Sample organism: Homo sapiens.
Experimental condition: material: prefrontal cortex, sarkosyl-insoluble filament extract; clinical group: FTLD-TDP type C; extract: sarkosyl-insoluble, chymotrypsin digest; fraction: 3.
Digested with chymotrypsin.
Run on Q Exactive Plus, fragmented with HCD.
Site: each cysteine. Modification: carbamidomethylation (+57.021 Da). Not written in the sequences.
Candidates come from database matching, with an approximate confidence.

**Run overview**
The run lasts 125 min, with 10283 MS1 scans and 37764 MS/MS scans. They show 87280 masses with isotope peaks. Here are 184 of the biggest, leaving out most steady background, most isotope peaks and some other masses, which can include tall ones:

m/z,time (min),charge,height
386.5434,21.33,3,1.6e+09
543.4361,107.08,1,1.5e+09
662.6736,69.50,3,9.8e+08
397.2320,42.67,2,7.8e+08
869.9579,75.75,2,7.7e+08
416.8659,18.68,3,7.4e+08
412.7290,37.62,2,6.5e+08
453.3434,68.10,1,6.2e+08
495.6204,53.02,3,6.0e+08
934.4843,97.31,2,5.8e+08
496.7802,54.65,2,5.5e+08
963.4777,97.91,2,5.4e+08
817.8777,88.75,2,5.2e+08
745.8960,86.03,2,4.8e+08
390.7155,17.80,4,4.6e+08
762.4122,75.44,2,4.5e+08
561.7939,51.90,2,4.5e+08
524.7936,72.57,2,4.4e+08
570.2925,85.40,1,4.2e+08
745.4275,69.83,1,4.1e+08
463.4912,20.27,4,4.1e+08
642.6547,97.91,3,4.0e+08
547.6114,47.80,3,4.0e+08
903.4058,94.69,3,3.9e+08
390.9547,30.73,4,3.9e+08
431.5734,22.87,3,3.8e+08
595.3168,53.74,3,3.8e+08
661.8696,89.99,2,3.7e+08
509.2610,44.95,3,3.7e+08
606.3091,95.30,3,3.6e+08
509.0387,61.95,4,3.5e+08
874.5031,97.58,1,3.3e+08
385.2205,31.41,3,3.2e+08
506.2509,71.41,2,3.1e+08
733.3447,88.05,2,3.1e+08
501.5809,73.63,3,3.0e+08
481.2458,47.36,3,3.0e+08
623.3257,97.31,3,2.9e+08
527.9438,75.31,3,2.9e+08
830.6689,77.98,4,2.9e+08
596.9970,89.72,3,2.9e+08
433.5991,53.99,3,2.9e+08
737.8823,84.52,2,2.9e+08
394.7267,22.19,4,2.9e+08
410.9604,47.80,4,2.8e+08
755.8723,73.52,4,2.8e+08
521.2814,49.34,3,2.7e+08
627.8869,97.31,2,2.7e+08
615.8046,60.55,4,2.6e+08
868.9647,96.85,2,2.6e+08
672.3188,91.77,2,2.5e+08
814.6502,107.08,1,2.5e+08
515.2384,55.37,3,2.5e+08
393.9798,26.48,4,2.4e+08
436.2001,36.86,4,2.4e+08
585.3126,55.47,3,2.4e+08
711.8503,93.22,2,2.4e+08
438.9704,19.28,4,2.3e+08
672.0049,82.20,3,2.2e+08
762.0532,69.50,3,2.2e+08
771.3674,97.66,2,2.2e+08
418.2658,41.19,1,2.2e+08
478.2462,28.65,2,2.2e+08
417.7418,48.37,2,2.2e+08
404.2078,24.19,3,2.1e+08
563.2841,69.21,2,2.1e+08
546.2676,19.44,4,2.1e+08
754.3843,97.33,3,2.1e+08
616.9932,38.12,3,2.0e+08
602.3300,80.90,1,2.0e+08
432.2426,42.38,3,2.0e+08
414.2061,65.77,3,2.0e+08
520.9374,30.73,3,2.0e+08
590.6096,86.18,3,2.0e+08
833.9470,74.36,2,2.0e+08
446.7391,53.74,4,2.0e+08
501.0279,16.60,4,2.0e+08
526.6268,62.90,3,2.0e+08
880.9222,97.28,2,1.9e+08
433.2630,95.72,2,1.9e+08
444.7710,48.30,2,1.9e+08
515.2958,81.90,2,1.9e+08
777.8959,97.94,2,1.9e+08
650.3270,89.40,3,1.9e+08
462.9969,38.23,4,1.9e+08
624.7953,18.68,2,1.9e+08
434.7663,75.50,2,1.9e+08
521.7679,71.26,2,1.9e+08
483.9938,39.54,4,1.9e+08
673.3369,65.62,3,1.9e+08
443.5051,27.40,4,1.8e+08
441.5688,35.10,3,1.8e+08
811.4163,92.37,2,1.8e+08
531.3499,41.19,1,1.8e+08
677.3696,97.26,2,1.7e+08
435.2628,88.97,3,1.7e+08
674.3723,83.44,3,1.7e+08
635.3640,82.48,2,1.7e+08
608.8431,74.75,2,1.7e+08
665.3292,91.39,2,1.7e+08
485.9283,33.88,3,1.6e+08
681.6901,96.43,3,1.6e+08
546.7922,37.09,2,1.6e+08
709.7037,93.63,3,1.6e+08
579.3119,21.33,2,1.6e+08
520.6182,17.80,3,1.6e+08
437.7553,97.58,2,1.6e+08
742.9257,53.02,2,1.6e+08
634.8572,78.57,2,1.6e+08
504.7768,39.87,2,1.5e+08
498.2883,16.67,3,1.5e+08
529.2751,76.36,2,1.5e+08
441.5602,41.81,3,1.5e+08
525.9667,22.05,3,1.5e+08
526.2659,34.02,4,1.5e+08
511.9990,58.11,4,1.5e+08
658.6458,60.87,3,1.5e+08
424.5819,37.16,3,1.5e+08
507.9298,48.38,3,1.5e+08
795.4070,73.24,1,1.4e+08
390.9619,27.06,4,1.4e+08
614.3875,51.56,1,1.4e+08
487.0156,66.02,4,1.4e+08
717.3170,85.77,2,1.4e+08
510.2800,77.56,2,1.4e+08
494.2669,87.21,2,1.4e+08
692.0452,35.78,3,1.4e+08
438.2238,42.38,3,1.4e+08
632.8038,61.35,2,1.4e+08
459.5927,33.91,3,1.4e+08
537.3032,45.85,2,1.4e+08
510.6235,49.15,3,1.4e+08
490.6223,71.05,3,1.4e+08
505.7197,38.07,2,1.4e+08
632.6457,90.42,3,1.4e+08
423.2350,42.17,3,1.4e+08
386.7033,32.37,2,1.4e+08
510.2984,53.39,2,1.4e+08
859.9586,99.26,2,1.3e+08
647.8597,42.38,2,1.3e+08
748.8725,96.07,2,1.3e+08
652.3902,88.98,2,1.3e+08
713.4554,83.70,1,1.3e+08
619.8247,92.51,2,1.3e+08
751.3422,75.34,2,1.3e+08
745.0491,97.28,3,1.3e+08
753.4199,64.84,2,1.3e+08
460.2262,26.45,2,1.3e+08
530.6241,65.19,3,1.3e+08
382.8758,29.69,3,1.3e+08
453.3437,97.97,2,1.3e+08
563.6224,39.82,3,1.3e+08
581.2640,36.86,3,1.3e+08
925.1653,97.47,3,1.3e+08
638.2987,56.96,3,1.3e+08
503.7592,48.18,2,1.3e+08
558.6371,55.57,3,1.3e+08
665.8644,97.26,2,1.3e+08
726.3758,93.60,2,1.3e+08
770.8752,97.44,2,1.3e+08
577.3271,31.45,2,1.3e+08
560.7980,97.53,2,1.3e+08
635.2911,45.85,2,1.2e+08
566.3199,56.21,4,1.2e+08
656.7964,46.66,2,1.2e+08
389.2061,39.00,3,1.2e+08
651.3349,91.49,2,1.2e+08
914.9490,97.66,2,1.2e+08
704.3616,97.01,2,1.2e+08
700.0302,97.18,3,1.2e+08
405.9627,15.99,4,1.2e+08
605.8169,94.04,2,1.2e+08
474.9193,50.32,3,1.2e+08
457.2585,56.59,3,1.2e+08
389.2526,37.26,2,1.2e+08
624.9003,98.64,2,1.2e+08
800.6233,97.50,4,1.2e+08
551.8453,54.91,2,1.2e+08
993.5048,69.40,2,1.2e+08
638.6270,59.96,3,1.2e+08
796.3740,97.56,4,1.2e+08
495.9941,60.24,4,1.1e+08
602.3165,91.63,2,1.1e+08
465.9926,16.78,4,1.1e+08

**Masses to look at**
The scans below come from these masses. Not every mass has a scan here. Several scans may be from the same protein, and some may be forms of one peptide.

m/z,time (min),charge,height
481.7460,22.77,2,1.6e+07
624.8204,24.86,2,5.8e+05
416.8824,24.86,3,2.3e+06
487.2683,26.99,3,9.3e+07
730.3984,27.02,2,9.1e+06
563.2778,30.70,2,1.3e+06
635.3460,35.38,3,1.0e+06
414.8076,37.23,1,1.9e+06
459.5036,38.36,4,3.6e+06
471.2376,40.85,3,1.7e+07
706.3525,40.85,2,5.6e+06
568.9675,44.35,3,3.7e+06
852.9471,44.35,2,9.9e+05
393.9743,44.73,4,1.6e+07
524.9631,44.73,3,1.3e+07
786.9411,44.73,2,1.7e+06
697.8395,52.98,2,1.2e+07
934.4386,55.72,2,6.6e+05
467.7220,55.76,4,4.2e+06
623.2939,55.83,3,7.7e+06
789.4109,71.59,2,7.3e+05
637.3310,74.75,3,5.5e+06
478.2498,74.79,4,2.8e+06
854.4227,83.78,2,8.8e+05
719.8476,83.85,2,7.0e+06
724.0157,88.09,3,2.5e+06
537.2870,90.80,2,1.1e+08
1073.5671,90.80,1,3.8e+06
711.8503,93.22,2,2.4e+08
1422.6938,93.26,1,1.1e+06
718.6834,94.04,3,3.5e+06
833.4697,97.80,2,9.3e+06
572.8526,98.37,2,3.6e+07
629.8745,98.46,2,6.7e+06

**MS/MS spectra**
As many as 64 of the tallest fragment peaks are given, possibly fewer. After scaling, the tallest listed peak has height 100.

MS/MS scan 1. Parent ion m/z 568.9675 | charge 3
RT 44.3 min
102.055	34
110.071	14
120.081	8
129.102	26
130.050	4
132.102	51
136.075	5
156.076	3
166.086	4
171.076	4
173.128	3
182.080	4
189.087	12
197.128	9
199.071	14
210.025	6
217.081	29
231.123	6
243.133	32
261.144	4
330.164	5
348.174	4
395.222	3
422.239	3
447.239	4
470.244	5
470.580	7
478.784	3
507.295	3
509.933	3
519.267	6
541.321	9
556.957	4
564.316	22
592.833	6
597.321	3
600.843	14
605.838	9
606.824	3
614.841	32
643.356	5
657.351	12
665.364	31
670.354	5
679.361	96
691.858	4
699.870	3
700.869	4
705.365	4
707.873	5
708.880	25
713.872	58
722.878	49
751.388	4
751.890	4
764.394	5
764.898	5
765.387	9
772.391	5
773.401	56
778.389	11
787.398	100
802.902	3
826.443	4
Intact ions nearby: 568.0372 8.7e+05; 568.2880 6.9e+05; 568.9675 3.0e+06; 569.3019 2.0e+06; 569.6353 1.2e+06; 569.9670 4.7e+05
Possible peptides: {"TTRIRSQIGNTESEL": 0.99}
Protein: Ganglioside-induced differentiation-associated protein 1 (GDAP1, Q8TB36)
Annotated peaks:
m/z 132.102: y1
m/z 261.144: y2
m/z 348.174: y3
m/z 422.239: b7(2+)
m/z 478.784: b8(2+)
m/z 507.295: b9(2+)
m/z 564.316: b10(2+)
m/z 614.841: b11(2+)
m/z 679.361: b12(2+)
m/z 722.878: b13(2+)
m/z 787.398: b14(2+)
m/z 243.133: y2-H2O
m/z 330.164: y3-H2O
m/z 826.443: b7-NH3
m/z 605.838: b11-H2O(2+)
m/z 670.354: b12-H2O(2+)
m/z 713.872: b13-H2O(2+)
m/z 778.389: b14-H2O(2+)
m/z 189.087: internal-ES-CO
m/z 199.071: internal-ES-H2O
m/z 217.081: internal-ES
m/z 102.055: immonium E

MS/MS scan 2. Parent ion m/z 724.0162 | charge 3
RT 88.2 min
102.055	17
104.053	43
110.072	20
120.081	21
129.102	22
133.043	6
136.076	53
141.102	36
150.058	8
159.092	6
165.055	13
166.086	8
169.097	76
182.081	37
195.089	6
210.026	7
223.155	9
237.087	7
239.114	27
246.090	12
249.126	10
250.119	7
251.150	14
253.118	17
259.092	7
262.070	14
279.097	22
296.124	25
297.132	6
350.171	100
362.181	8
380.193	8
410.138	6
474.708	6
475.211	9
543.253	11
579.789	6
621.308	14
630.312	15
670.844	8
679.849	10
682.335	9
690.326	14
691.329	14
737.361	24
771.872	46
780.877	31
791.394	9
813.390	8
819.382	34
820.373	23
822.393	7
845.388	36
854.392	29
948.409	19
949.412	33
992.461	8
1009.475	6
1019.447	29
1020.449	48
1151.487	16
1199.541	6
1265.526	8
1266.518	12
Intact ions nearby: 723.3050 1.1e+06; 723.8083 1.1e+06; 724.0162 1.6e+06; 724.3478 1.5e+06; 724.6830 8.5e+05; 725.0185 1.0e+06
Possible peptides: {"THGCILHPELTVDSM(+15.99)IPAY": 0.99}
Protein: Ganglioside-induced differentiation-associated protein 1 (GDAP1, Q8TB36)
Annotated peaks:
m/z 182.081: y1
m/z 253.118: y2
m/z 350.171: y3
m/z 239.114: b2
m/z 682.335: b6
m/z 579.789: b10(2+)
m/z 630.312: b11(2+)
m/z 679.849: b12(2+)
m/z 737.361: b13(2+)
m/z 780.877: b14(2+)
m/z 854.392: b15(2+)
m/z 621.308: b11-H2O(2+)
m/z 670.844: b12-H2O(2+)
m/z 771.872: b14-H2O(2+)
m/z 845.388: b15-H2O(2+)
m/z 141.102: internal-PA-CO
m/z 169.097: internal-PA
m/z 195.089: internal-HG
m/z 102.055: immonium E
m/z 104.053: immonium M
m/z 110.072: immonium H
m/z 133.043: immonium C(cam)
m/z 136.076: immonium Y
Probable co-eluting peptide: HLEYFEEAMNY/2 at m/z 723.31, with b2 251.150, y2 296.124, b3 380.193, b4 543.253, b5 690.326, b7 948.409, b8 1019.447

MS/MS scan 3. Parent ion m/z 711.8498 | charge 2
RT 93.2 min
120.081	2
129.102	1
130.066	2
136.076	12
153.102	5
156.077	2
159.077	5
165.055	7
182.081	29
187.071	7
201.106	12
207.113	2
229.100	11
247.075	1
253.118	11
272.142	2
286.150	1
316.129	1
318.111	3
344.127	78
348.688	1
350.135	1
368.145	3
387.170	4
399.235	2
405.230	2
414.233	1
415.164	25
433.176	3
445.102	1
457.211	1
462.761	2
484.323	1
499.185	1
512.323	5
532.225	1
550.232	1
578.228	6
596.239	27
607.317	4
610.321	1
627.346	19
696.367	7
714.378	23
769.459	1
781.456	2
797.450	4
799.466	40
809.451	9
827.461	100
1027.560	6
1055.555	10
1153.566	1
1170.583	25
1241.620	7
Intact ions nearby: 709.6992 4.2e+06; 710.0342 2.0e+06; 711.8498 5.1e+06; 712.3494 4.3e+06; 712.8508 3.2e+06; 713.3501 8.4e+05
Possible peptides: {"RELLDSLPMDAY": 0.99}
Protein: Ganglioside-induced differentiation-associated protein 1 (GDAP1, Q8TB36)
Annotated peaks:
m/z 182.081: y1
m/z 253.118: y2
m/z 368.145: y3
m/z 499.185: y4
m/z 596.239: y5
m/z 286.150: b2
m/z 399.235: b3
m/z 512.323: b4
m/z 627.346: b5
m/z 714.378: b6
m/z 827.461: b7
m/z 414.233: b7(2+)
m/z 462.761: b8(2+)
m/z 1055.555: b9
m/z 1170.583: b10
m/z 1241.620: b11
m/z 350.135: y3-H2O
m/z 578.228: y5-H2O
m/z 610.321: b5-NH3
m/z 696.367: b6-H2O
m/z 348.688: b6-H2O(2+)
m/z 809.451: b7-H2O
m/z 405.230: b7-H2O(2+)
m/z 1153.566: b10-NH3
m/z 484.323: a4
m/z 799.466: a7
m/z 1027.560: a9
m/z 159.077: internal-DA-CO
m/z 187.071: internal-DA
m/z 201.106: internal-PM-CO
m/z 229.100: internal-PM
m/z 247.075: internal-MD
m/z 318.111: internal-MDA
m/z 344.127: internal-PMD
m/z 415.164: internal-PMDA
m/z 457.211: internal-LPMD
m/z 136.076: immonium Y

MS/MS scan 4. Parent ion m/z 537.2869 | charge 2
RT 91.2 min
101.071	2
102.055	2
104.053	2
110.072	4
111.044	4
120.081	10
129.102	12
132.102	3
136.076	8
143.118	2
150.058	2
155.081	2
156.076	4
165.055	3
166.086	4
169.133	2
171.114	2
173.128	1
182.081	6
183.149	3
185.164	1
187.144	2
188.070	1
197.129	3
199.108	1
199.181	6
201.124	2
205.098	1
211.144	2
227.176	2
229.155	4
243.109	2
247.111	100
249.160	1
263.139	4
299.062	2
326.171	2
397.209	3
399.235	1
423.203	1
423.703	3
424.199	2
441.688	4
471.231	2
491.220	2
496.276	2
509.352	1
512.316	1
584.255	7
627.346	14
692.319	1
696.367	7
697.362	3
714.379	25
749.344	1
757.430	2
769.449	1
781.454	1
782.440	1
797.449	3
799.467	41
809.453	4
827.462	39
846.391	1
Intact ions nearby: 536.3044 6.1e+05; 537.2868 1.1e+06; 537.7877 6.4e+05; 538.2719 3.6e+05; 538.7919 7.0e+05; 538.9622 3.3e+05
Relative to scan 3, this peptide measures about 349.13 Da lighter. Shared peaks include that scan's b3, b4, b5, b6 and b7. Moved by the same mass: scan 3's y4 to 150.058 (y1 here), y5 to 247.111 (y2 here).
Possible peptides: {"RELLDSLPM": 0.99}
Protein: Ganglioside-induced differentiation-associated protein 1 (GDAP1, Q8TB36)
Annotated peaks:
m/z 150.058: y1
m/z 247.111: y2
m/z 399.235: b3
m/z 512.316: b4
m/z 627.346: b5
m/z 714.379: b6
m/z 827.462: b7
m/z 696.367: b6-H2O
m/z 809.453: b7-H2O
m/z 799.467: a7
m/z 173.128: internal-SL-CO
m/z 183.149: internal-LP-CO
m/z 199.181: internal-LL-CO
m/z 201.124: internal-SL
m/z 211.144: internal-LP
m/z 227.176: internal-LL
m/z 102.055: immonium E
m/z 104.053: immonium M

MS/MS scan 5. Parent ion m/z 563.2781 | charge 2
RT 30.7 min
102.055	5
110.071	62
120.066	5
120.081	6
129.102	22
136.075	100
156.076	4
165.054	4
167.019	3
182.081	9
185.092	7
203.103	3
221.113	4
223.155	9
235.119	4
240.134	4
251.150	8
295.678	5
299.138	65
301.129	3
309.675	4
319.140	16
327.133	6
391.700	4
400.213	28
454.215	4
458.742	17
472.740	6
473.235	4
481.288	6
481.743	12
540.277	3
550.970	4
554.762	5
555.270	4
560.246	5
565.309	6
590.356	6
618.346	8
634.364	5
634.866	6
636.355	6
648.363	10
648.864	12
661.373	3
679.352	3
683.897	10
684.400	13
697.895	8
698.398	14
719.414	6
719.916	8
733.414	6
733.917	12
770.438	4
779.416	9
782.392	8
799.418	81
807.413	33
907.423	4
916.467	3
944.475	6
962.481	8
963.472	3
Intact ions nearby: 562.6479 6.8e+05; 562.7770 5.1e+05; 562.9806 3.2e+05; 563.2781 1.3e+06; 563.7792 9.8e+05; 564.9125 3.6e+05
Possible peptides: {"YYPRVQHY": 0.99}
Protein: Ganglioside-induced differentiation-associated protein 1 (GDAP1, Q8TB36)
Annotated peaks:
m/z 182.081: y1
m/z 319.140: y2
m/z 799.418: y6
m/z 400.213: y6(2+)
m/z 962.481: y7
m/z 481.743: y7(2+)
m/z 327.133: b2
m/z 679.352: b5
m/z 807.413: b6
m/z 944.475: b7
m/z 472.740: b7(2+)
m/z 301.129: y2-H2O
m/z 782.392: y6-NH3
m/z 391.700: y6-NH3(2+)
m/z 473.235: y7-NH3(2+)
m/z 299.138: a2
m/z 779.416: a6
m/z 554.762: prec-NH3(2+)
m/z 481.288: internal-PRVQ
m/z 618.346: internal-PRVQH
m/z 110.071: immonium H
m/z 136.075: immonium Y

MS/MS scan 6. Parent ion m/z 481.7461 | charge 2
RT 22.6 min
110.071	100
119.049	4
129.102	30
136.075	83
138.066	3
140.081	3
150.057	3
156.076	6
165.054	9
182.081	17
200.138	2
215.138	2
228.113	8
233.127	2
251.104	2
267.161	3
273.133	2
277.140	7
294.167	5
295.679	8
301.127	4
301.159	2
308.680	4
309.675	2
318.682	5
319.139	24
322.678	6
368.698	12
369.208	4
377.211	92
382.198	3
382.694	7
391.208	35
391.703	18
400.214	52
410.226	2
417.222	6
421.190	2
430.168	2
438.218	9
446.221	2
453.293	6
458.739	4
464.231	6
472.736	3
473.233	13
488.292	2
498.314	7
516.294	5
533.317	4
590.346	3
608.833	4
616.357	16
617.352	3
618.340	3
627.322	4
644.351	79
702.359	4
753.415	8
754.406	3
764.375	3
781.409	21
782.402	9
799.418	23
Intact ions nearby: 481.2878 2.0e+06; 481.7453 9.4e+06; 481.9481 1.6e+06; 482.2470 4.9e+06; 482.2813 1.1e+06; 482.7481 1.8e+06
Relative to scan 5, this peptide measures about 163.06 Da lighter. Shared peaks include scan 5's y1, y2, y6 and y6(2+). Shifted by that mass, divided by the ion's charge: scan 5's b5 to 516.294 (b4 here), b6 to 644.351 (b5 here), b7 to 781.409 (b6 here), b7(2+) to 391.208 (b6(2+) here).
Possible peptides: {"YPRVQHY": 0.99}
Protein: Ganglioside-induced differentiation-associated protein 1 (GDAP1, Q8TB36)
Annotated peaks:
m/z 182.081: y1
m/z 319.139: y2
m/z 702.359: y5
m/z 799.418: y6
m/z 400.214: y6(2+)
m/z 417.222: b3
m/z 516.294: b4
m/z 644.351: b5
m/z 322.678: b5(2+)
m/z 781.409: b6
m/z 391.208: b6(2+)
m/z 301.127: y2-H2O
m/z 430.168: y3-NH3
m/z 391.703: y6-NH3(2+)
m/z 627.322: b5-NH3
m/z 764.375: b6-NH3
m/z 382.198: b6-H2O(2+)
m/z 382.694: b6-NH3(2+)
m/z 233.127: a2
m/z 616.357: a5
m/z 753.415: a6
m/z 472.736: prec-H2O(2+)
m/z 473.233: prec-NH3(2+)
m/z 110.071: immonium H
m/z 136.075: immonium Y

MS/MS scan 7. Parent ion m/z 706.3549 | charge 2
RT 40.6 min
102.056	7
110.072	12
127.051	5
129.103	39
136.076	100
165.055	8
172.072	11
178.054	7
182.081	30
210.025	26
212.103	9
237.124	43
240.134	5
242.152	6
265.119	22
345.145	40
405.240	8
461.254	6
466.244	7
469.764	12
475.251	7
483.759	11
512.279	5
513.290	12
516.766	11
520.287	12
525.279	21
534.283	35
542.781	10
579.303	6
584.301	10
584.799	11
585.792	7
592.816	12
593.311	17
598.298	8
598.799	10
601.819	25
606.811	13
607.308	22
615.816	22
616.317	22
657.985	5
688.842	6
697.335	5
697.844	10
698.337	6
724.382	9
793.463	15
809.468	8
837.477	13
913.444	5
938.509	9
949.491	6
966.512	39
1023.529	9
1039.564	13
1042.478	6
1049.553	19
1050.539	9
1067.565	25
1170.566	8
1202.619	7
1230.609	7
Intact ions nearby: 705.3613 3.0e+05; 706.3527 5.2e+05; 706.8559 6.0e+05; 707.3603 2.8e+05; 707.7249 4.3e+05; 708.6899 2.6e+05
Possible peptides: {"GNGKRPNLETYY": 0.99}
Protein: Ganglioside-induced differentiation-associated protein 1 (GDAP1, Q8TB36)
Annotated peaks:
m/z 182.081: y1
m/z 345.145: y2
m/z 172.072: b2
m/z 513.290: b5
m/z 724.382: b7
m/z 837.477: b8
m/z 966.512: b9
m/z 483.759: b9(2+)
m/z 1067.565: b10
m/z 534.283: b10(2+)
m/z 615.816: b11(2+)
m/z 593.311: b6-NH3
m/z 949.491: b9-NH3
m/z 475.251: b9-NH3(2+)
m/z 1049.553: b10-H2O
m/z 1050.539: b10-NH3
m/z 525.279: b10-H2O(2+)
m/z 606.811: b11-H2O(2+)
m/z 607.308: b11-NH3(2+)
m/z 1039.564: a10
m/z 697.844: prec-NH3(2+)
m/z 212.103: internal-PN
m/z 237.124: internal-TY-CO
m/z 265.119: internal-TY
m/z 102.056: immonium E
m/z 136.076: immonium Y
m/z 616.317: b11(2+) isotope

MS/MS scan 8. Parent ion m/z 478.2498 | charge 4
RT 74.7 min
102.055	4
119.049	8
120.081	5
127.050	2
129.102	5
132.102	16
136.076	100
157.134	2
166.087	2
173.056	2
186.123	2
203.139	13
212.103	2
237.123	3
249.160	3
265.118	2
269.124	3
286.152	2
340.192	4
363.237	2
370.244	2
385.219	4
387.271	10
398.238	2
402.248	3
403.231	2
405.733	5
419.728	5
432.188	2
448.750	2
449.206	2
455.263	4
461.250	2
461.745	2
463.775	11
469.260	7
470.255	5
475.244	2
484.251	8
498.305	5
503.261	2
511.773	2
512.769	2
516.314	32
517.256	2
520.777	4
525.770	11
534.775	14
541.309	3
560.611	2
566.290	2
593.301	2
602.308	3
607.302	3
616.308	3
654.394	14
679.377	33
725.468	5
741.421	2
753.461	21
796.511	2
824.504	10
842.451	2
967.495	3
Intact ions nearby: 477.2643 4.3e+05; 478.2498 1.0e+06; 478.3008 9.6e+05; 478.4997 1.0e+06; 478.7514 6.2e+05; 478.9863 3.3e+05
Possible peptides: {"GN(+0.98)GKRPNLETYYERVL": 0.95}
Protein: Ganglioside-induced differentiation-associated protein 1 (GDAP1, Q8TB36)
Annotated peaks:
m/z 132.102: y1
m/z 387.271: y3
m/z 516.314: y4
m/z 679.377: y5
m/z 340.192: y5(2+)
m/z 173.056: b2
m/z 419.728: b8(2+)
m/z 967.495: b9
m/z 484.251: b9(2+)
m/z 534.775: b10(2+)
m/z 616.308: b11(2+)
m/z 560.611: b14(3+)
m/z 370.244: y3-NH3
m/z 498.305: y4-H2O
m/z 475.244: b9-H2O(2+)
m/z 525.770: b10-H2O(2+)
m/z 607.302: b11-H2O(2+)
m/z 186.123: internal-GK
m/z 212.103: internal-PN
m/z 237.123: internal-TY-CO
m/z 265.118: internal-TY
m/z 286.152: internal-ER
m/z 385.219: internal-ERV
m/z 102.055: immonium E
m/z 136.076: immonium Y

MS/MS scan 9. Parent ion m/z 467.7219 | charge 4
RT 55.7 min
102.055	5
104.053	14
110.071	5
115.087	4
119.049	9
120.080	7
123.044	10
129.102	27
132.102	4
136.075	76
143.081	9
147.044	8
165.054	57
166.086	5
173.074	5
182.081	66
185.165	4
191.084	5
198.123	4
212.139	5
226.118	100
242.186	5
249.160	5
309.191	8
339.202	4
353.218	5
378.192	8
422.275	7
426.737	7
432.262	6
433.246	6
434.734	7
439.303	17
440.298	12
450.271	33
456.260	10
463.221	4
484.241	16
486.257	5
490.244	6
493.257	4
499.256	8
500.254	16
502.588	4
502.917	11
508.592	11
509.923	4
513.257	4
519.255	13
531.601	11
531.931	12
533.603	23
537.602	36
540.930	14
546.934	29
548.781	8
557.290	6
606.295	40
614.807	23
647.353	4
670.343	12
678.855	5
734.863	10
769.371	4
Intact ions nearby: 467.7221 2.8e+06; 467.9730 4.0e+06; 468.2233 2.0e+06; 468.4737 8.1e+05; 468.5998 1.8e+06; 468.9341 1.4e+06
Possible peptides: {"DERTPRLMPDKESMY": 0.99}
Protein: Ganglioside-induced differentiation-associated protein 1 (GDAP1, Q8TB36)
Annotated peaks:
m/z 182.081: y1
m/z 378.192: b6(2+)
m/z 434.734: b7(2+)
m/z 500.254: b8(2+)
m/z 548.781: b9(2+)
m/z 606.295: b10(2+)
m/z 670.343: b11(2+)
m/z 734.863: b12(2+)
m/z 490.244: b12(3+)
m/z 519.255: b13(3+)
m/z 769.371: b13-H2O(2+)
m/z 463.221: prec-H2O(4+)
m/z 102.055: immonium E
m/z 104.053: immonium M
m/z 136.075: immonium Y

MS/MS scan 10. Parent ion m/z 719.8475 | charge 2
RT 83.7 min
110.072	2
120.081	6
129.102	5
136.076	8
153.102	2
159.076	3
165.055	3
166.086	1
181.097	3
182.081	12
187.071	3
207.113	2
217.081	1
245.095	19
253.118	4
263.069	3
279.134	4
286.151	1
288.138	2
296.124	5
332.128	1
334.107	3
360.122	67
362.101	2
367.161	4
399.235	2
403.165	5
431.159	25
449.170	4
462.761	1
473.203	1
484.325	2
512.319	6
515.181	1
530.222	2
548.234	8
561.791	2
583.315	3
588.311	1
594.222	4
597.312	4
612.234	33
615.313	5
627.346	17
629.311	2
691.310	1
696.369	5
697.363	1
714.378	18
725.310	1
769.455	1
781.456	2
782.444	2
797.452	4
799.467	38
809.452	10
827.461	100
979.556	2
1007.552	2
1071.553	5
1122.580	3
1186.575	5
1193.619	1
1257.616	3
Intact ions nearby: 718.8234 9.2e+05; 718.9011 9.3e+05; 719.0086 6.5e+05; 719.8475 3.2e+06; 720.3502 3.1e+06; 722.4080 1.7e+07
Against scan 3, the neutral mass is about 16.00 Da heavier. Recurring here: scan 3's b3, b4, b5, b6, b7, b8(2+), y1 and y2. Shifted by that mass: scan 3's b9 to 1071.553, b10 to 1186.575, b11 to 1257.616, y4 to 515.181, y5 to 612.234.
Possible peptides: {"RELLDSLPM(+15.99)DAY": 0.99}
Protein: Ganglioside-induced differentiation-associated protein 1 (GDAP1, Q8TB36)
Annotated peaks:
m/z 182.081: y1
m/z 253.118: y2
m/z 515.181: y4
m/z 612.234: y5
m/z 286.151: b2
m/z 399.235: b3
m/z 512.319: b4
m/z 627.346: b5
m/z 714.378: b6
m/z 827.461: b7
m/z 462.761: b8(2+)
m/z 1071.553: b9
m/z 1186.575: b10
m/z 1257.616: b11
m/z 629.311: b11(2+)
m/z 548.234: y5-CH4SO
m/z 594.222: y5-H2O
m/z 696.369: b6-H2O
m/z 809.452: b7-H2O
m/z 1007.552: b9-CH4SO
m/z 1122.580: b10-CH4SO
m/z 1193.619: b11-CH4SO
m/z 484.325: a4
m/z 799.467: a7
m/z 159.076: internal-DA-CO
m/z 187.071: internal-DA
m/z 245.095: internal-PM(+15.99)
m/z 263.069: internal-M(+15.99)D
m/z 334.107: internal-M(+15.99)DA
m/z 360.122: internal-PM(+15.99)D
m/z 431.159: internal-PM(+15.99)DA
m/z 473.203: internal-LPM(+15.99)D
m/z 136.076: immonium Y

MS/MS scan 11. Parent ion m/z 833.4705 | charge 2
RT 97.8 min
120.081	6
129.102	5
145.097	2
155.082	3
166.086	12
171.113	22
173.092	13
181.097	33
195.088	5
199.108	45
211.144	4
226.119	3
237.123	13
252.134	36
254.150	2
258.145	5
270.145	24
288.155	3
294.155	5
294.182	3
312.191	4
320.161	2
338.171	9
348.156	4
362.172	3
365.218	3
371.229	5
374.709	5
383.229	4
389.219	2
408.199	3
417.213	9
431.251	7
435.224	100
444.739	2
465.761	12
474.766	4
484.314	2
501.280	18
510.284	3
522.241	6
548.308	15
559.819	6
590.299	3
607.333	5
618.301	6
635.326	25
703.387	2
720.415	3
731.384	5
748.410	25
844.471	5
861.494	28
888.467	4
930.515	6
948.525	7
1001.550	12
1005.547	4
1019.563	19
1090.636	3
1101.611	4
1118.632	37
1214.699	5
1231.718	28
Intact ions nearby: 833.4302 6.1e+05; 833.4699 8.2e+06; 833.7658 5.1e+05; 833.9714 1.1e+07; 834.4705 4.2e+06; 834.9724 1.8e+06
Possible peptides: {"GHVNNILISAVLPTAF": 0.99}
Protein: Ganglioside-induced differentiation-associated protein 1 (GDAP1, Q8TB36)
Annotated peaks:
m/z 166.086: y1
m/z 237.123: y2
m/z 338.171: y3
m/z 435.224: y4
m/z 548.308: y5
m/z 195.088: b2
m/z 294.155: b3
m/z 408.199: b4
m/z 522.241: b5
m/z 635.326: b6
m/z 748.410: b7
m/z 861.494: b8
m/z 431.251: b8(2+)
m/z 948.525: b9
m/z 474.766: b9(2+)
m/z 1019.563: b10
m/z 510.284: b10(2+)
m/z 1118.632: b11
m/z 559.819: b11(2+)
m/z 1231.718: b12
m/z 320.161: y3-H2O
m/z 417.213: y4-H2O
m/z 618.301: b6-NH3
m/z 731.384: b7-NH3
m/z 844.471: b8-NH3
m/z 930.515: b9-H2O
m/z 465.761: b9-H2O(2+)
m/z 1001.550: b10-H2O
m/z 501.280: b10-H2O(2+)
m/z 1101.611: b11-NH3
m/z 1214.699: b12-NH3
m/z 607.333: a6
m/z 720.415: a7
m/z 1090.636: a11
m/z 145.097: internal-TA-CO
m/z 155.082: internal-TA-H2O
m/z 171.113: internal-AV
m/z 173.092: internal-TA
m/z 181.097: internal-PT-H2O
m/z 199.108: internal-PT
m/z 211.144: internal-LP
m/z 252.134: internal-PTA-H2O
m/z 258.145: internal-SAV
m/z 270.145: internal-PTA
m/z 294.182: internal-LPT-H2O
m/z 312.191: internal-LPT
m/z 371.229: internal-ISAV
m/z 383.229: internal-LPTA
m/z 120.081: immonium F

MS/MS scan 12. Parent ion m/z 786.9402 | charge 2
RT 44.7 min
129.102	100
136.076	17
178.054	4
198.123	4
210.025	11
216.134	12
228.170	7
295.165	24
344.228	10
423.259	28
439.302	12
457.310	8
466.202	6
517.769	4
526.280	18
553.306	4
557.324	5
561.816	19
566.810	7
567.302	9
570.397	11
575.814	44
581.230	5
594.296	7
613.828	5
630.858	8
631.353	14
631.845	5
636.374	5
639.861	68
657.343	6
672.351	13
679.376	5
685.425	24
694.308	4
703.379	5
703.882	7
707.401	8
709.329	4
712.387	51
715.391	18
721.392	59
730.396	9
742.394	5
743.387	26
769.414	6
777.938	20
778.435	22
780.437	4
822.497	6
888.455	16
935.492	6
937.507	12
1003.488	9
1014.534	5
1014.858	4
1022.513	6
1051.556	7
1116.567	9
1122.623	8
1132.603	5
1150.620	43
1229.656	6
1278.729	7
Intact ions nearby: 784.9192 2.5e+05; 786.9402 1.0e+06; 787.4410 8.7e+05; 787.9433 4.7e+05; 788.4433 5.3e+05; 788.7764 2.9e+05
Possible peptides: {"KSKLLDHDNVKYL": 0.99}
Protein: Ganglioside-induced differentiation-associated protein 1 (GDAP1, Q8TB36)
Annotated peaks:
m/z 295.165: y2
m/z 423.259: y3
m/z 636.374: y5
m/z 888.455: y7
m/z 1003.488: y8
m/z 1116.567: y9
m/z 1229.656: y10
m/z 679.376: y11(2+)
m/z 216.134: b2
m/z 344.228: b3
m/z 457.310: b4
m/z 570.397: b5
m/z 685.425: b6
m/z 937.507: b8
m/z 1051.556: b9
m/z 526.280: b9(2+)
m/z 1150.620: b10
m/z 575.814: b10(2+)
m/z 639.861: b11(2+)
m/z 721.392: b12(2+)
m/z 198.123: b2-H2O
m/z 439.302: b4-H2O
m/z 517.769: b9-NH3(2+)
m/z 1132.603: b10-H2O
m/z 566.810: b10-H2O(2+)
m/z 567.302: b10-NH3(2+)
m/z 630.858: b11-H2O(2+)
m/z 631.353: b11-NH3(2+)
m/z 712.387: b12-H2O(2+)
m/z 1122.623: a10
m/z 777.938: prec-H2O(2+)
m/z 228.170: internal-VK
m/z 466.202: internal-HDNV
m/z 136.076: immonium Y
m/z 778.435: prec-H2O(2+) isotope

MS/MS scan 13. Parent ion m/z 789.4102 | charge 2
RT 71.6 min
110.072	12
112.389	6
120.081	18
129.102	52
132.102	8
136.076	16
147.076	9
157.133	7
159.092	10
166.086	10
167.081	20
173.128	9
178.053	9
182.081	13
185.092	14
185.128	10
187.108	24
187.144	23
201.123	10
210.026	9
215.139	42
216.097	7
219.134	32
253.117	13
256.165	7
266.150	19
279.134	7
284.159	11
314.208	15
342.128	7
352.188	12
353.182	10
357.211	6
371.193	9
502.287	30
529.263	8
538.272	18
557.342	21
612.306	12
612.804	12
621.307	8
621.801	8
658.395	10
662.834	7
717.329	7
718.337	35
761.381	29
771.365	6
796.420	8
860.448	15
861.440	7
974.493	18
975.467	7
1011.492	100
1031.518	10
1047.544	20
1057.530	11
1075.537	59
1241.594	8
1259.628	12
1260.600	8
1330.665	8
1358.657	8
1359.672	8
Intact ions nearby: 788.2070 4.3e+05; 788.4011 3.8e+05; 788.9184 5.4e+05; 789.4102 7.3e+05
Possible peptides: {"SSRLITSDNTPSVSL as its M+1 isotope": 0.90}
Protein: Inactive phospholipase C-like protein 1 (PLCL1, Q15111)
Annotated peaks:
m/z 132.102: y1
m/z 219.134: y2
m/z 502.287: y5
m/z 557.342: b5
m/z 658.395: b6
m/z 860.448: b8
m/z 974.493: b9
m/z 1075.537: b10
m/z 538.272: b10(2+)
m/z 1259.628: b12
m/z 201.123: y2-H2O
m/z 1057.530: b10-H2O
m/z 529.263: b10-H2O(2+)
m/z 621.307: b12-H2O(2+)
m/z 621.801: b12-NH3(2+)
m/z 147.076: a2
m/z 1047.544: a10
m/z 266.150: internal-PSV-H2O
m/z 284.159: internal-PSV
m/z 371.193: internal-PSVS

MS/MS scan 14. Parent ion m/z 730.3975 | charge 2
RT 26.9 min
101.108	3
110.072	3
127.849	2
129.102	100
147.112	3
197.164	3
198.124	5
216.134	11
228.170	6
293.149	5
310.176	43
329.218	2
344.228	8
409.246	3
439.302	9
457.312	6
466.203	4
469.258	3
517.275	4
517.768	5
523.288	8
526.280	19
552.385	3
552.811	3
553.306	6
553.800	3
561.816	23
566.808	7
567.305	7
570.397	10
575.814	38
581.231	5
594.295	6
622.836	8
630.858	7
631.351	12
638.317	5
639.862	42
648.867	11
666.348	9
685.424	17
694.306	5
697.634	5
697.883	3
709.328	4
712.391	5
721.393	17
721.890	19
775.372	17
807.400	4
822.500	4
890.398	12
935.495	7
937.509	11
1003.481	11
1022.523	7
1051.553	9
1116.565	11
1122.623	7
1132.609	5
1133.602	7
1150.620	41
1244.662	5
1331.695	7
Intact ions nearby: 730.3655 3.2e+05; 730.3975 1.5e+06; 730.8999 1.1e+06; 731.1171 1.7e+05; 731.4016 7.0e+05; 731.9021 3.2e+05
Compared with scan 12, the neutral mass is about 113.09 Da lighter. Recurring here: that scan's b5, b6, b8, b9, b9(2+), b10, b10(2+) and b11(2+). Moved by the same mass: that scan's y3 to 310.176 (y2 here), y5 to 523.288 (y4 here), y7 to 775.372 (y6 here), y8 to 890.398 (y7 here), y9 to 1003.481 (y8 here).
Possible peptides: {"KSKLLDHDNVKY": 0.99}
Protein: Ganglioside-induced differentiation-associated protein 1 (GDAP1, Q8TB36)
Annotated peaks:
m/z 310.176: y2
m/z 409.246: y3
m/z 523.288: y4
m/z 638.317: y5
m/z 775.372: y6
m/z 890.398: y7
m/z 1003.481: y8
m/z 1116.565: y9
m/z 1244.662: y10
m/z 622.836: y10(2+)
m/z 1331.695: y11
m/z 666.348: y11(2+)
m/z 216.134: b2
m/z 344.228: b3
m/z 457.312: b4
m/z 570.397: b5
m/z 685.424: b6
m/z 937.509: b8
m/z 469.258: b8(2+)
m/z 1051.553: b9
m/z 526.280: b9(2+)
m/z 1150.620: b10
m/z 575.814: b10(2+)
m/z 639.862: b11(2+)
m/z 293.149: y2-NH3
m/z 198.124: b2-H2O
m/z 439.302: b4-H2O
m/z 552.385: b5-H2O
m/z 517.275: b9-H2O(2+)
m/z 517.768: b9-NH3(2+)
m/z 1132.609: b10-H2O
m/z 1133.602: b10-NH3
m/z 566.808: b10-H2O(2+)
m/z 567.305: b10-NH3(2+)
m/z 630.858: b11-H2O(2+)
m/z 631.351: b11-NH3(2+)
m/z 101.108: a1
m/z 1122.623: a10
m/z 721.393: prec-H2O(2+)
m/z 721.890: prec-NH3(2+)
m/z 228.170: internal-VK
m/z 329.218: internal-SKL
m/z 466.203: internal-HDNV
m/z 110.072: immonium H

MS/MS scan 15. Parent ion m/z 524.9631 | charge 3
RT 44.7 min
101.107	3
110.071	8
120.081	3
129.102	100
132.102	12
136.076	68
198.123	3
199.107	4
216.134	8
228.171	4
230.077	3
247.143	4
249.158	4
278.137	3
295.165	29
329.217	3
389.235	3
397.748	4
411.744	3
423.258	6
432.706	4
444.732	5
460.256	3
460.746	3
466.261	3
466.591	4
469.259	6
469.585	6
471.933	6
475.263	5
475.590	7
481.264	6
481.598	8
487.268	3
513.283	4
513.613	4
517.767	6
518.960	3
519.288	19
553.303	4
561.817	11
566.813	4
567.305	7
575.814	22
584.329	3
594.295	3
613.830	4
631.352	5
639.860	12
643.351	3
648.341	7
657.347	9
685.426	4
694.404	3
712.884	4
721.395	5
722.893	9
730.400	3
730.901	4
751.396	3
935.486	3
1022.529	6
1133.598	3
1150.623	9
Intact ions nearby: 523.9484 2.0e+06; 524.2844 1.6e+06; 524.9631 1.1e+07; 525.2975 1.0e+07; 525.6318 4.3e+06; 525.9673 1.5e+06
Same neutral mass as scan 12, at another charge and at about the same time. Recurring here: scan 12's b2, b6, b10, b10(2+), b11(2+), b12(2+), y2 and y3.
Possible peptides: {"KSKLLDHDNVKYL": 0.98}
Protein: Ganglioside-induced differentiation-associated protein 1 (GDAP1, Q8TB36)
Annotated peaks:
m/z 132.102: y1
m/z 295.165: y2
m/z 423.258: y3
m/z 751.396: y6
m/z 444.732: y7(2+)
m/z 722.893: y12(2+)
m/z 216.134: b2
m/z 685.426: b6
m/z 411.744: b7(2+)
m/z 469.259: b8(2+)
m/z 1150.623: b10
m/z 575.814: b10(2+)
m/z 639.860: b11(2+)
m/z 721.395: b12(2+)
m/z 198.123: b2-H2O
m/z 199.107: b2-NH3
m/z 460.256: b8-H2O(2+)
m/z 460.746: b8-NH3(2+)
m/z 517.767: b9-NH3(2+)
m/z 1133.598: b10-NH3
m/z 566.813: b10-H2O(2+)
m/z 567.305: b10-NH3(2+)
m/z 631.352: b11-NH3(2+)
m/z 712.884: b12-NH3(2+)
m/z 101.107: a1
m/z 518.960: prec-H2O(3+)
m/z 519.288: prec-NH3(3+)
m/z 228.171: internal-VK
m/z 230.077: internal-DN
m/z 329.217: internal-SKL
m/z 110.071: immonium H
m/z 136.076: immonium Y

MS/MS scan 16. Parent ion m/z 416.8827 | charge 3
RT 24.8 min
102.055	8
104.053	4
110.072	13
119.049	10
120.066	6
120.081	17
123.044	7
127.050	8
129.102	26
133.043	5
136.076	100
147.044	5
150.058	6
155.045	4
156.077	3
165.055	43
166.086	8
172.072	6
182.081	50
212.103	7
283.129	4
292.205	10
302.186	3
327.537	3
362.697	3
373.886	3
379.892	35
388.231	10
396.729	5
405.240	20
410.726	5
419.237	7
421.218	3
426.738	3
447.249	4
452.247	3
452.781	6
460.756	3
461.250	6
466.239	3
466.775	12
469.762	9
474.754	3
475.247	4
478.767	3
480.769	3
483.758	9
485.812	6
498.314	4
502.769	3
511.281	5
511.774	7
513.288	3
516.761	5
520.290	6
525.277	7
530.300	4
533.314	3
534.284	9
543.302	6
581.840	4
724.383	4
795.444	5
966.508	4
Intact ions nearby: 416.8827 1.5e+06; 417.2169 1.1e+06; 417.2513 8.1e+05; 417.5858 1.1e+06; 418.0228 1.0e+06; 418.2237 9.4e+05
Against scan 7, the neutral mass is about 163.07 Da lighter. Recurring here: scan 7's b2, b5, b7, b9, b9(2+), b10(2+) and y1.
Possible peptides: {"GNGKRPNLETY": 0.99}
Protein: Ganglioside-induced differentiation-associated protein 1 (GDAP1, Q8TB36)
Annotated peaks:
m/z 182.081: y1
m/z 283.129: y2
m/z 172.072: b2
m/z 513.288: b5
m/z 724.383: b7
m/z 362.697: b7(2+)
m/z 419.237: b8(2+)
m/z 966.508: b9
m/z 483.758: b9(2+)
m/z 534.284: b10(2+)
m/z 155.045: b2-NH3
m/z 410.726: b8-NH3(2+)
m/z 474.754: b9-H2O(2+)
m/z 475.247: b9-NH3(2+)
m/z 525.277: b10-H2O(2+)
m/z 102.055: immonium E
m/z 136.076: immonium Y

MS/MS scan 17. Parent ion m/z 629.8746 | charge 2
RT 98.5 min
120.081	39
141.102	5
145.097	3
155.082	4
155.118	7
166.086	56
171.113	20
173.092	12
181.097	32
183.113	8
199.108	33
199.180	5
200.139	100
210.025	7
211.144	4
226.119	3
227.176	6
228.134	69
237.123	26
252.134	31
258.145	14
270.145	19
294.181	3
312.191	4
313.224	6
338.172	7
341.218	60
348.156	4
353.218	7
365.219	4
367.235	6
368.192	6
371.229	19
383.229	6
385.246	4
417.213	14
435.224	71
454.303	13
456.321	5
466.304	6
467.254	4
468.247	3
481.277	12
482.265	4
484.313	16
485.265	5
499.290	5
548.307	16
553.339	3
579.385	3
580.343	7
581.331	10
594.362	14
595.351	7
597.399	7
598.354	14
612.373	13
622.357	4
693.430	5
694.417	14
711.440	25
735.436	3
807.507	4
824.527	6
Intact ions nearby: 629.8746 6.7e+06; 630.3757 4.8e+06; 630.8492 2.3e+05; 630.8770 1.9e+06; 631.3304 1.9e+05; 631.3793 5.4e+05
Relative to scan 11, this peptide measures about 407.19 Da lighter. Recurring here: scan 11's y1, y2, y3, y4 and y5. Shifted by that mass: that scan's b6 to 228.134 (b2 here), b7 to 341.218 (b3 here), b8 to 454.303 (b4 here), b10 to 612.373 (b6 here), b11 to 711.440 (b7 here).
Possible peptides: {"NILISAVLPTAF": 0.99}
Protein: Ganglioside-induced differentiation-associated protein 1 (GDAP1, Q8TB36)
Annotated peaks:
m/z 166.086: y1
m/z 237.123: y2
m/z 338.172: y3
m/z 435.224: y4
m/z 548.307: y5
m/z 228.134: b2
m/z 341.218: b3
m/z 454.303: b4
m/z 612.373: b6
m/z 711.440: b7
m/z 824.527: b8
m/z 417.213: y4-H2O
m/z 594.362: b6-H2O
m/z 595.351: b6-NH3
m/z 693.430: b7-H2O
m/z 694.417: b7-NH3
m/z 200.139: a2
m/z 313.224: a3
m/z 145.097: internal-TA-CO
m/z 155.082: internal-TA-H2O
m/z 171.113: internal-AV
m/z 173.092: internal-TA
m/z 181.097: internal-PT-H2O
m/z 199.108: internal-PT
m/z 199.180: internal-IL-CO
m/z 211.144: internal-LP
m/z 227.176: internal-IL
m/z 252.134: internal-PTA-H2O
m/z 258.145: internal-SAV
m/z 270.145: internal-PTA
m/z 294.181: internal-LPT-H2O
m/z 312.191: internal-LPT
m/z 371.229: internal-ISAV
m/z 383.229: internal-LPTA
m/z 385.246: internal-LISA
m/z 120.081: immonium F

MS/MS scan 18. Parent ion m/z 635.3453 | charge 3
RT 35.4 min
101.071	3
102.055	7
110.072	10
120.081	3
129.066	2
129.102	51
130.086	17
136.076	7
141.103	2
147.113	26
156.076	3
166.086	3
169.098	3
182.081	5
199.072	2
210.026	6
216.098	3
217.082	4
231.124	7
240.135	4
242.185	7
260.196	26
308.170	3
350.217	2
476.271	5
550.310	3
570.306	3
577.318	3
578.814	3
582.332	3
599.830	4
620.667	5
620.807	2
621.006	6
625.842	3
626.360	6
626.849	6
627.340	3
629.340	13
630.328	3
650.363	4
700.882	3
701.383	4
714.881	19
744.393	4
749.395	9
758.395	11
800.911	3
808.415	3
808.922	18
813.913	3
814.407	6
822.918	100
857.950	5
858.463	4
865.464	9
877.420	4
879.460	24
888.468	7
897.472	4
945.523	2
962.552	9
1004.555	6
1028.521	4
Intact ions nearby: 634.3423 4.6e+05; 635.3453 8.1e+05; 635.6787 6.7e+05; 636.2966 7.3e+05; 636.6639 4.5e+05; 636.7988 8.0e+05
Possible peptides: {"ATTRIRSQIGNTESELK": 0.99}
Protein: Ganglioside-induced differentiation-associated protein 1 (GDAP1, Q8TB36)
Annotated peaks:
m/z 147.113: y1
m/z 260.196: y2
m/z 476.271: y4
m/z 877.420: y8
m/z 350.217: b6(2+)
m/z 599.830: b11(2+)
m/z 650.363: b12(2+)
m/z 714.881: b13(2+)
m/z 758.395: b14(2+)
m/z 822.918: b15(2+)
m/z 879.460: b16(2+)
m/z 129.102: y1-H2O
m/z 130.086: y1-NH3
m/z 242.185: y2-H2O
m/z 857.950: y15-NH3(2+)
m/z 749.395: b14-H2O(2+)
m/z 813.913: b15-H2O(2+)
m/z 814.407: b15-NH3(2+)
m/z 629.340: prec-H2O(3+)
m/z 199.072: internal-ES-H2O
m/z 216.098: internal-SQ
m/z 217.082: internal-ES
m/z 101.071: immonium Q
m/z 102.055: immonium E

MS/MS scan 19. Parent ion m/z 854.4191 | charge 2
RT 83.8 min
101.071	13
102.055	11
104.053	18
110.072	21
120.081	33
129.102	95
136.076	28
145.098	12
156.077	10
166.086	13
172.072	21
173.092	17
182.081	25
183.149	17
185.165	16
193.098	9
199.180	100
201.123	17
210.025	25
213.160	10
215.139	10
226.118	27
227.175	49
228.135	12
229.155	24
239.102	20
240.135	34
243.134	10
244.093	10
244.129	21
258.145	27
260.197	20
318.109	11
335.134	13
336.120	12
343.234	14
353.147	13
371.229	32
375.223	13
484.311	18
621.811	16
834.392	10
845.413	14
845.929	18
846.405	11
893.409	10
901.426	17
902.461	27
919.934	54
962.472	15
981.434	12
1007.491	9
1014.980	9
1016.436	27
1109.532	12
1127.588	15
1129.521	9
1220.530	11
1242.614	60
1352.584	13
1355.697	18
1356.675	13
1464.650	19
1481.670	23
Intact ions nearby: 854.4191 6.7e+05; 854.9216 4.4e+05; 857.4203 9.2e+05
Possible peptides: {"LIEDQFRGPADINGY": 0.99}
Protein: Inactive phospholipase C-like protein 1 (PLCL1, Q15111)
Annotated peaks:
m/z 182.081: y1
m/z 239.102: y2
m/z 353.147: y3
m/z 962.472: y9
m/z 1109.532: y10
m/z 1481.670: y13
m/z 227.175: b2
m/z 1127.588: b10
m/z 1242.614: b11
m/z 621.811: b11(2+)
m/z 1355.697: b12
m/z 335.134: y3-H2O
m/z 336.120: y3-NH3
m/z 1464.650: y13-NH3
m/z 199.180: a2
m/z 845.413: prec-H2O(2+)
m/z 226.118: internal-GPA
m/z 101.071: immonium Q
m/z 102.055: immonium E
m/z 120.081: immonium F
m/z 136.076: immonium Y

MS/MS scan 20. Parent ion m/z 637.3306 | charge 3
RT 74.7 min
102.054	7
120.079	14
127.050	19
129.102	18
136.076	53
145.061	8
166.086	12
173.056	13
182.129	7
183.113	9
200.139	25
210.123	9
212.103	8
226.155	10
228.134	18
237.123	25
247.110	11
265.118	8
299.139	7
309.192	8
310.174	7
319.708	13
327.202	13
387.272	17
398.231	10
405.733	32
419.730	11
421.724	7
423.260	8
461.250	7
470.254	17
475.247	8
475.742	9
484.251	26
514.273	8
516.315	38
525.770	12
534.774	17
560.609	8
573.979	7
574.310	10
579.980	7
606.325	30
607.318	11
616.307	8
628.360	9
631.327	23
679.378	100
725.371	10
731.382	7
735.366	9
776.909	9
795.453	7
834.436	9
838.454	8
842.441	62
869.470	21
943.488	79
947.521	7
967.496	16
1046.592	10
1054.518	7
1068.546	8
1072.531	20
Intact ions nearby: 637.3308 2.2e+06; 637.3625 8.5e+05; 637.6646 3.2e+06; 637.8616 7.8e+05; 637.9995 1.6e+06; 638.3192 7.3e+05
The same neutral mass as scan 8, at another charge and at about the same time. The peaks in common include that scan's b8(2+), b9, b9(2+), b10(2+), b11(2+), y3, y4 and y5.
Possible peptides: {"GN(+0.98)GKRPNLETYYERVL": 0.98}
Protein: Ganglioside-induced differentiation-associated protein 1 (GDAP1, Q8TB36)
Annotated peaks:
m/z 387.272: y3
m/z 516.315: y4
m/z 679.378: y5
m/z 842.441: y6
m/z 421.724: y6(2+)
m/z 943.488: y7
m/z 1072.531: y8
m/z 776.909: y12(2+)
m/z 869.470: y14(2+)
m/z 579.980: y14(3+)
m/z 173.056: b2
m/z 514.273: b5
m/z 725.371: b7
m/z 838.454: b8
m/z 419.730: b8(2+)
m/z 967.496: b9
m/z 484.251: b9(2+)
m/z 1068.546: b10
m/z 534.774: b10(2+)
m/z 616.307: b11(2+)
m/z 1054.518: y8-H2O
m/z 475.247: b9-H2O(2+)
m/z 475.742: b9-NH3(2+)
m/z 525.770: b10-H2O(2+)
m/z 145.061: a2
m/z 631.327: prec-H2O(3+)
m/z 200.139: internal-NL-CO
m/z 212.103: internal-PN
m/z 228.134: internal-NL
m/z 237.123: internal-TY-CO
m/z 265.118: internal-TY
m/z 102.054: immonium E
m/z 136.076: immonium Y

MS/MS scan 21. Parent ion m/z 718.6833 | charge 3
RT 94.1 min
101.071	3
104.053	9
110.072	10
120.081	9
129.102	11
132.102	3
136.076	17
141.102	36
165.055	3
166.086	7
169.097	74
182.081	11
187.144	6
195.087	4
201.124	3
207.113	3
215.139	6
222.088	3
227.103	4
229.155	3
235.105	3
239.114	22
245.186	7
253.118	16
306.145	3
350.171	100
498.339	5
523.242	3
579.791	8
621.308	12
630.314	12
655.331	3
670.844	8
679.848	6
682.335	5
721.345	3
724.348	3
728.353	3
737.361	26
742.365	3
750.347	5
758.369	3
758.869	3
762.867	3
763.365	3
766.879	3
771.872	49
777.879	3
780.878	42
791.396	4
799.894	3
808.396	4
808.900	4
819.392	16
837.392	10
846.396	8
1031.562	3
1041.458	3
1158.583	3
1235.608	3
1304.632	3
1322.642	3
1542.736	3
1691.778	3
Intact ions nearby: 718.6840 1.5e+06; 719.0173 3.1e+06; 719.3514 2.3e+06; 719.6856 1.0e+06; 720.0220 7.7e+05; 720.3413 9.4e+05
Against scan 2, the neutral mass is about 16.00 Da lighter. The peaks in common include that scan's b10(2+), b11(2+), b12(2+), b13(2+), b14(2+), y1, y2 and y3. Moved by the same mass, divided by the ion's charge: that scan's b15(2+) to 846.396.
Possible peptides: {"THGCILHPELTVDSMIPAY": 0.99}
Protein: Ganglioside-induced differentiation-associated protein 1 (GDAP1, Q8TB36)
Annotated peaks:
m/z 182.081: y1
m/z 253.118: y2
m/z 350.171: y3
m/z 239.114: b2
m/z 682.335: b6
m/z 819.392: b7
m/z 1158.583: b10
m/z 579.791: b10(2+)
m/z 630.314: b11(2+)
m/z 679.848: b12(2+)
m/z 737.361: b13(2+)
m/z 780.878: b14(2+)
m/z 1691.778: b15
m/z 846.396: b15(2+)
m/z 621.308: b11-H2O(2+)
m/z 670.844: b12-H2O(2+)
m/z 728.353: b13-H2O(2+)
m/z 1542.736: b14-H2O
m/z 771.872: b14-H2O(2+)
m/z 837.392: b15-H2O(2+)
m/z 791.396: a7
m/z 141.102: internal-PA-CO
m/z 169.097: internal-PA
m/z 187.144: internal-LT-CO
m/z 195.087: internal-HG
m/z 201.124: internal-TV
m/z 215.139: internal-LT
m/z 227.103: internal-PE
m/z 655.331: internal-PELTVD
m/z 104.053: immonium M
m/z 110.072: immonium H
m/z 136.076: immonium Y

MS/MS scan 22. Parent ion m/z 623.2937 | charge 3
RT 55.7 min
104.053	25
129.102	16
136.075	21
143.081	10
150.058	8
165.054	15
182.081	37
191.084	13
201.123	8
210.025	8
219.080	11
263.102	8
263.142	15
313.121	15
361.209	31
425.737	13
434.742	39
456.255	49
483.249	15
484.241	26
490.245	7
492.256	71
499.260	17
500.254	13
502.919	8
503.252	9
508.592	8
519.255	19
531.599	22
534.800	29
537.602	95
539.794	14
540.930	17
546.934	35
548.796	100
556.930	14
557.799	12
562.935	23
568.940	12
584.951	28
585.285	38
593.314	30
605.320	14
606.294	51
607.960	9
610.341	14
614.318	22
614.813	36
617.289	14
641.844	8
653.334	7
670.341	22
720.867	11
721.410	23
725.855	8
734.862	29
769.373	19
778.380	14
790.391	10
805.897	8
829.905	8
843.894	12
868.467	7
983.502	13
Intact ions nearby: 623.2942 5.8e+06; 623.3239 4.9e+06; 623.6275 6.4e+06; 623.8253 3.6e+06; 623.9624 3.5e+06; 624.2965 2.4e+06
The same neutral mass as scan 9, in a different charge state and at about the same time. Shared peaks include scan 9's b8(2+), b10(2+), b11(2+), b12(2+) and y1.
Possible peptides: {"DERTPRLMPDKESMY": 0.99}
Protein: Ganglioside-induced differentiation-associated protein 1 (GDAP1, Q8TB36)
Annotated peaks:
m/z 182.081: y1
m/z 313.121: y2
m/z 584.951: y14(3+)
m/z 868.467: b7
m/z 500.254: b8(2+)
m/z 606.294: b10(2+)
m/z 670.341: b11(2+)
m/z 734.862: b12(2+)
m/z 778.380: b13(2+)
m/z 843.894: b14(2+)
m/z 725.855: b12-H2O(2+)
m/z 769.373: b13-H2O(2+)
m/z 617.289: prec-H2O(3+)
m/z 104.053: immonium M
m/z 136.075: immonium Y
m/z 585.285: y14(3+) isotope

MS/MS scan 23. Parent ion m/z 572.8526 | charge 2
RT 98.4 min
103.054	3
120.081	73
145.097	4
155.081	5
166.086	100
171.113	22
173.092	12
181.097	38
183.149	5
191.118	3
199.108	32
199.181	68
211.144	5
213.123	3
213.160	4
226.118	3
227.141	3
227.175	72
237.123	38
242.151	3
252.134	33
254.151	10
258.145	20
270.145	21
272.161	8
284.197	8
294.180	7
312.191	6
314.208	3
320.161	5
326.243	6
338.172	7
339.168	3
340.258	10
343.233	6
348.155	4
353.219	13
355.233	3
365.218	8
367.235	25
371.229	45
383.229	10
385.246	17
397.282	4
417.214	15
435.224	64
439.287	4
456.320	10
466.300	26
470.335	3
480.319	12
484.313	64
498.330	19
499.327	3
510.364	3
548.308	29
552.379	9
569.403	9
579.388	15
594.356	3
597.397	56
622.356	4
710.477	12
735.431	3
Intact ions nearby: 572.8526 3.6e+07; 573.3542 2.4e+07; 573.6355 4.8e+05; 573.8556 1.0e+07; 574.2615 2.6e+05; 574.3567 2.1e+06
Relative to scan 17, this peptide measures about 114.04 Da lighter. The peaks in common include that scan's y1, y2, y3, y4 and y5. Shifted by that mass: that scan's b3 to 227.175 (b2 here), b4 to 340.258 (b3 here), b6 to 498.330 (b5 here), b7 to 597.397 (b6 here), b8 to 710.477 (b7 here).
Possible peptides: {"ILISAVLPTAF": 0.99}
Protein: Ganglioside-induced differentiation-associated protein 1 (GDAP1, Q8TB36)
Annotated peaks:
m/z 166.086: y1
m/z 237.123: y2
m/z 338.172: y3
m/z 435.224: y4
m/z 548.308: y5
m/z 227.175: b2
m/z 340.258: b3
m/z 498.330: b5
m/z 597.397: b6
m/z 710.477: b7
m/z 320.161: y3-H2O
m/z 417.214: y4-H2O
m/z 480.319: b5-H2O
m/z 579.388: b6-H2O
m/z 199.181: a2
m/z 470.335: a5
m/z 569.403: a6
m/z 145.097: internal-TA-CO
m/z 155.081: internal-TA-H2O
m/z 171.113: internal-AV
m/z 173.092: internal-TA
m/z 181.097: internal-PT-H2O
m/z 183.149: internal-LP-CO
m/z 199.108: internal-PT
m/z 211.144: internal-LP
m/z 213.160: internal-VL
m/z 252.134: internal-PTA-H2O
m/z 254.151: internal-ISA-H2O
m/z 258.145: internal-SAV
m/z 270.145: internal-PTA
m/z 272.161: internal-ISA
m/z 284.197: internal-AVL
m/z 294.180: internal-LPT-H2O
m/z 312.191: internal-LPT
m/z 314.208: internal-LIS
m/z 371.229: internal-ISAV
m/z 383.229: internal-LPTA
m/z 385.246: internal-LISA
m/z 120.081: immonium F

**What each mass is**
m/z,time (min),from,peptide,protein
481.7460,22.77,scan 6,YPRVQHY,GDAP1
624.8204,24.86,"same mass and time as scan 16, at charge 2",GNGKRPNLETY,GDAP1
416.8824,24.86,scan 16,GNGKRPNLETY,GDAP1
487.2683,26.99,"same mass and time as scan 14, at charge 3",KSKLLDHDNVKY,GDAP1
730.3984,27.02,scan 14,KSKLLDHDNVKY,GDAP1
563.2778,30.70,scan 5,YYPRVQHY,GDAP1
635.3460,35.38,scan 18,ATTRIRSQIGNTESELK,GDAP1
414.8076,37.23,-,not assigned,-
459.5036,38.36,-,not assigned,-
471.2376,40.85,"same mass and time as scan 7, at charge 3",GNGKRPNLETYY,GDAP1
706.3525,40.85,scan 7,GNGKRPNLETYY,GDAP1
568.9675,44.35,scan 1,TTRIRSQIGNTESEL,GDAP1
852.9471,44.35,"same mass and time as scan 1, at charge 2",TTRIRSQIGNTESEL,GDAP1
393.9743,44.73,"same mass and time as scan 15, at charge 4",KSKLLDHDNVKYL,GDAP1
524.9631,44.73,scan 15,KSKLLDHDNVKYL,GDAP1
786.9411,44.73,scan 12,KSKLLDHDNVKYL,GDAP1
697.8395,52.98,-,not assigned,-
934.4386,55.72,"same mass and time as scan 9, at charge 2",DERTPRLMPDKESMY,GDAP1
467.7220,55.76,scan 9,DERTPRLMPDKESMY,GDAP1
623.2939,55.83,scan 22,DERTPRLMPDKESMY,GDAP1
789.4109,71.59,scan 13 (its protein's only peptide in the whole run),SSRLITSDNTPSVSL as its M+1 isotope,PLCL1 (rests on one peptide)
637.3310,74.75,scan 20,GN(+0.98)GKRPNLETYYERVL,GDAP1
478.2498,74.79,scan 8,GN(+0.98)GKRPNLETYYERVL,GDAP1
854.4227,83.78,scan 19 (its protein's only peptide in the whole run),LIEDQFRGPADINGY,PLCL1 (rests on one peptide)
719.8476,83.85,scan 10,RELLDSLPM(+15.99)DAY,GDAP1
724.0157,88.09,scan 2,THGCILHPELTVDSM(+15.99)IPAY,GDAP1
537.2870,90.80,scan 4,RELLDSLPM,GDAP1
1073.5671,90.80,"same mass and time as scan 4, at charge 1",RELLDSLPM,GDAP1
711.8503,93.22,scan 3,RELLDSLPMDAY,GDAP1
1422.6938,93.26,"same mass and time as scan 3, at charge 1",RELLDSLPMDAY,GDAP1
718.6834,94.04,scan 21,THGCILHPELTVDSMIPAY,GDAP1
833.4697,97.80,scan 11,GHVNNILISAVLPTAF,GDAP1
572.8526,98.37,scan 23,ILISAVLPTAF,GDAP1
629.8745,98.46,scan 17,NILISAVLPTAF,GDAP1

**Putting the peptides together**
- Scans 1, 2, 3, 4, 5, 6, 7, 8, 9, 10, 11, 12, 14, 15, 16, 17, 18, 20, 21, 22 and 23: 16 peptides of Ganglioside-induced differentiation-associated protein 1 (GDAP1, Q8TB36). These scans cover residues 103-172, 193-205, 269-284 and 294-309 of its 358 residues.
- Scans 13 and 19: 2 peptides of Inactive phospholipase C-like protein 1 (PLCL1, Q15111). These scans cover residues 417-431 and 931-945 of its 1095 residues.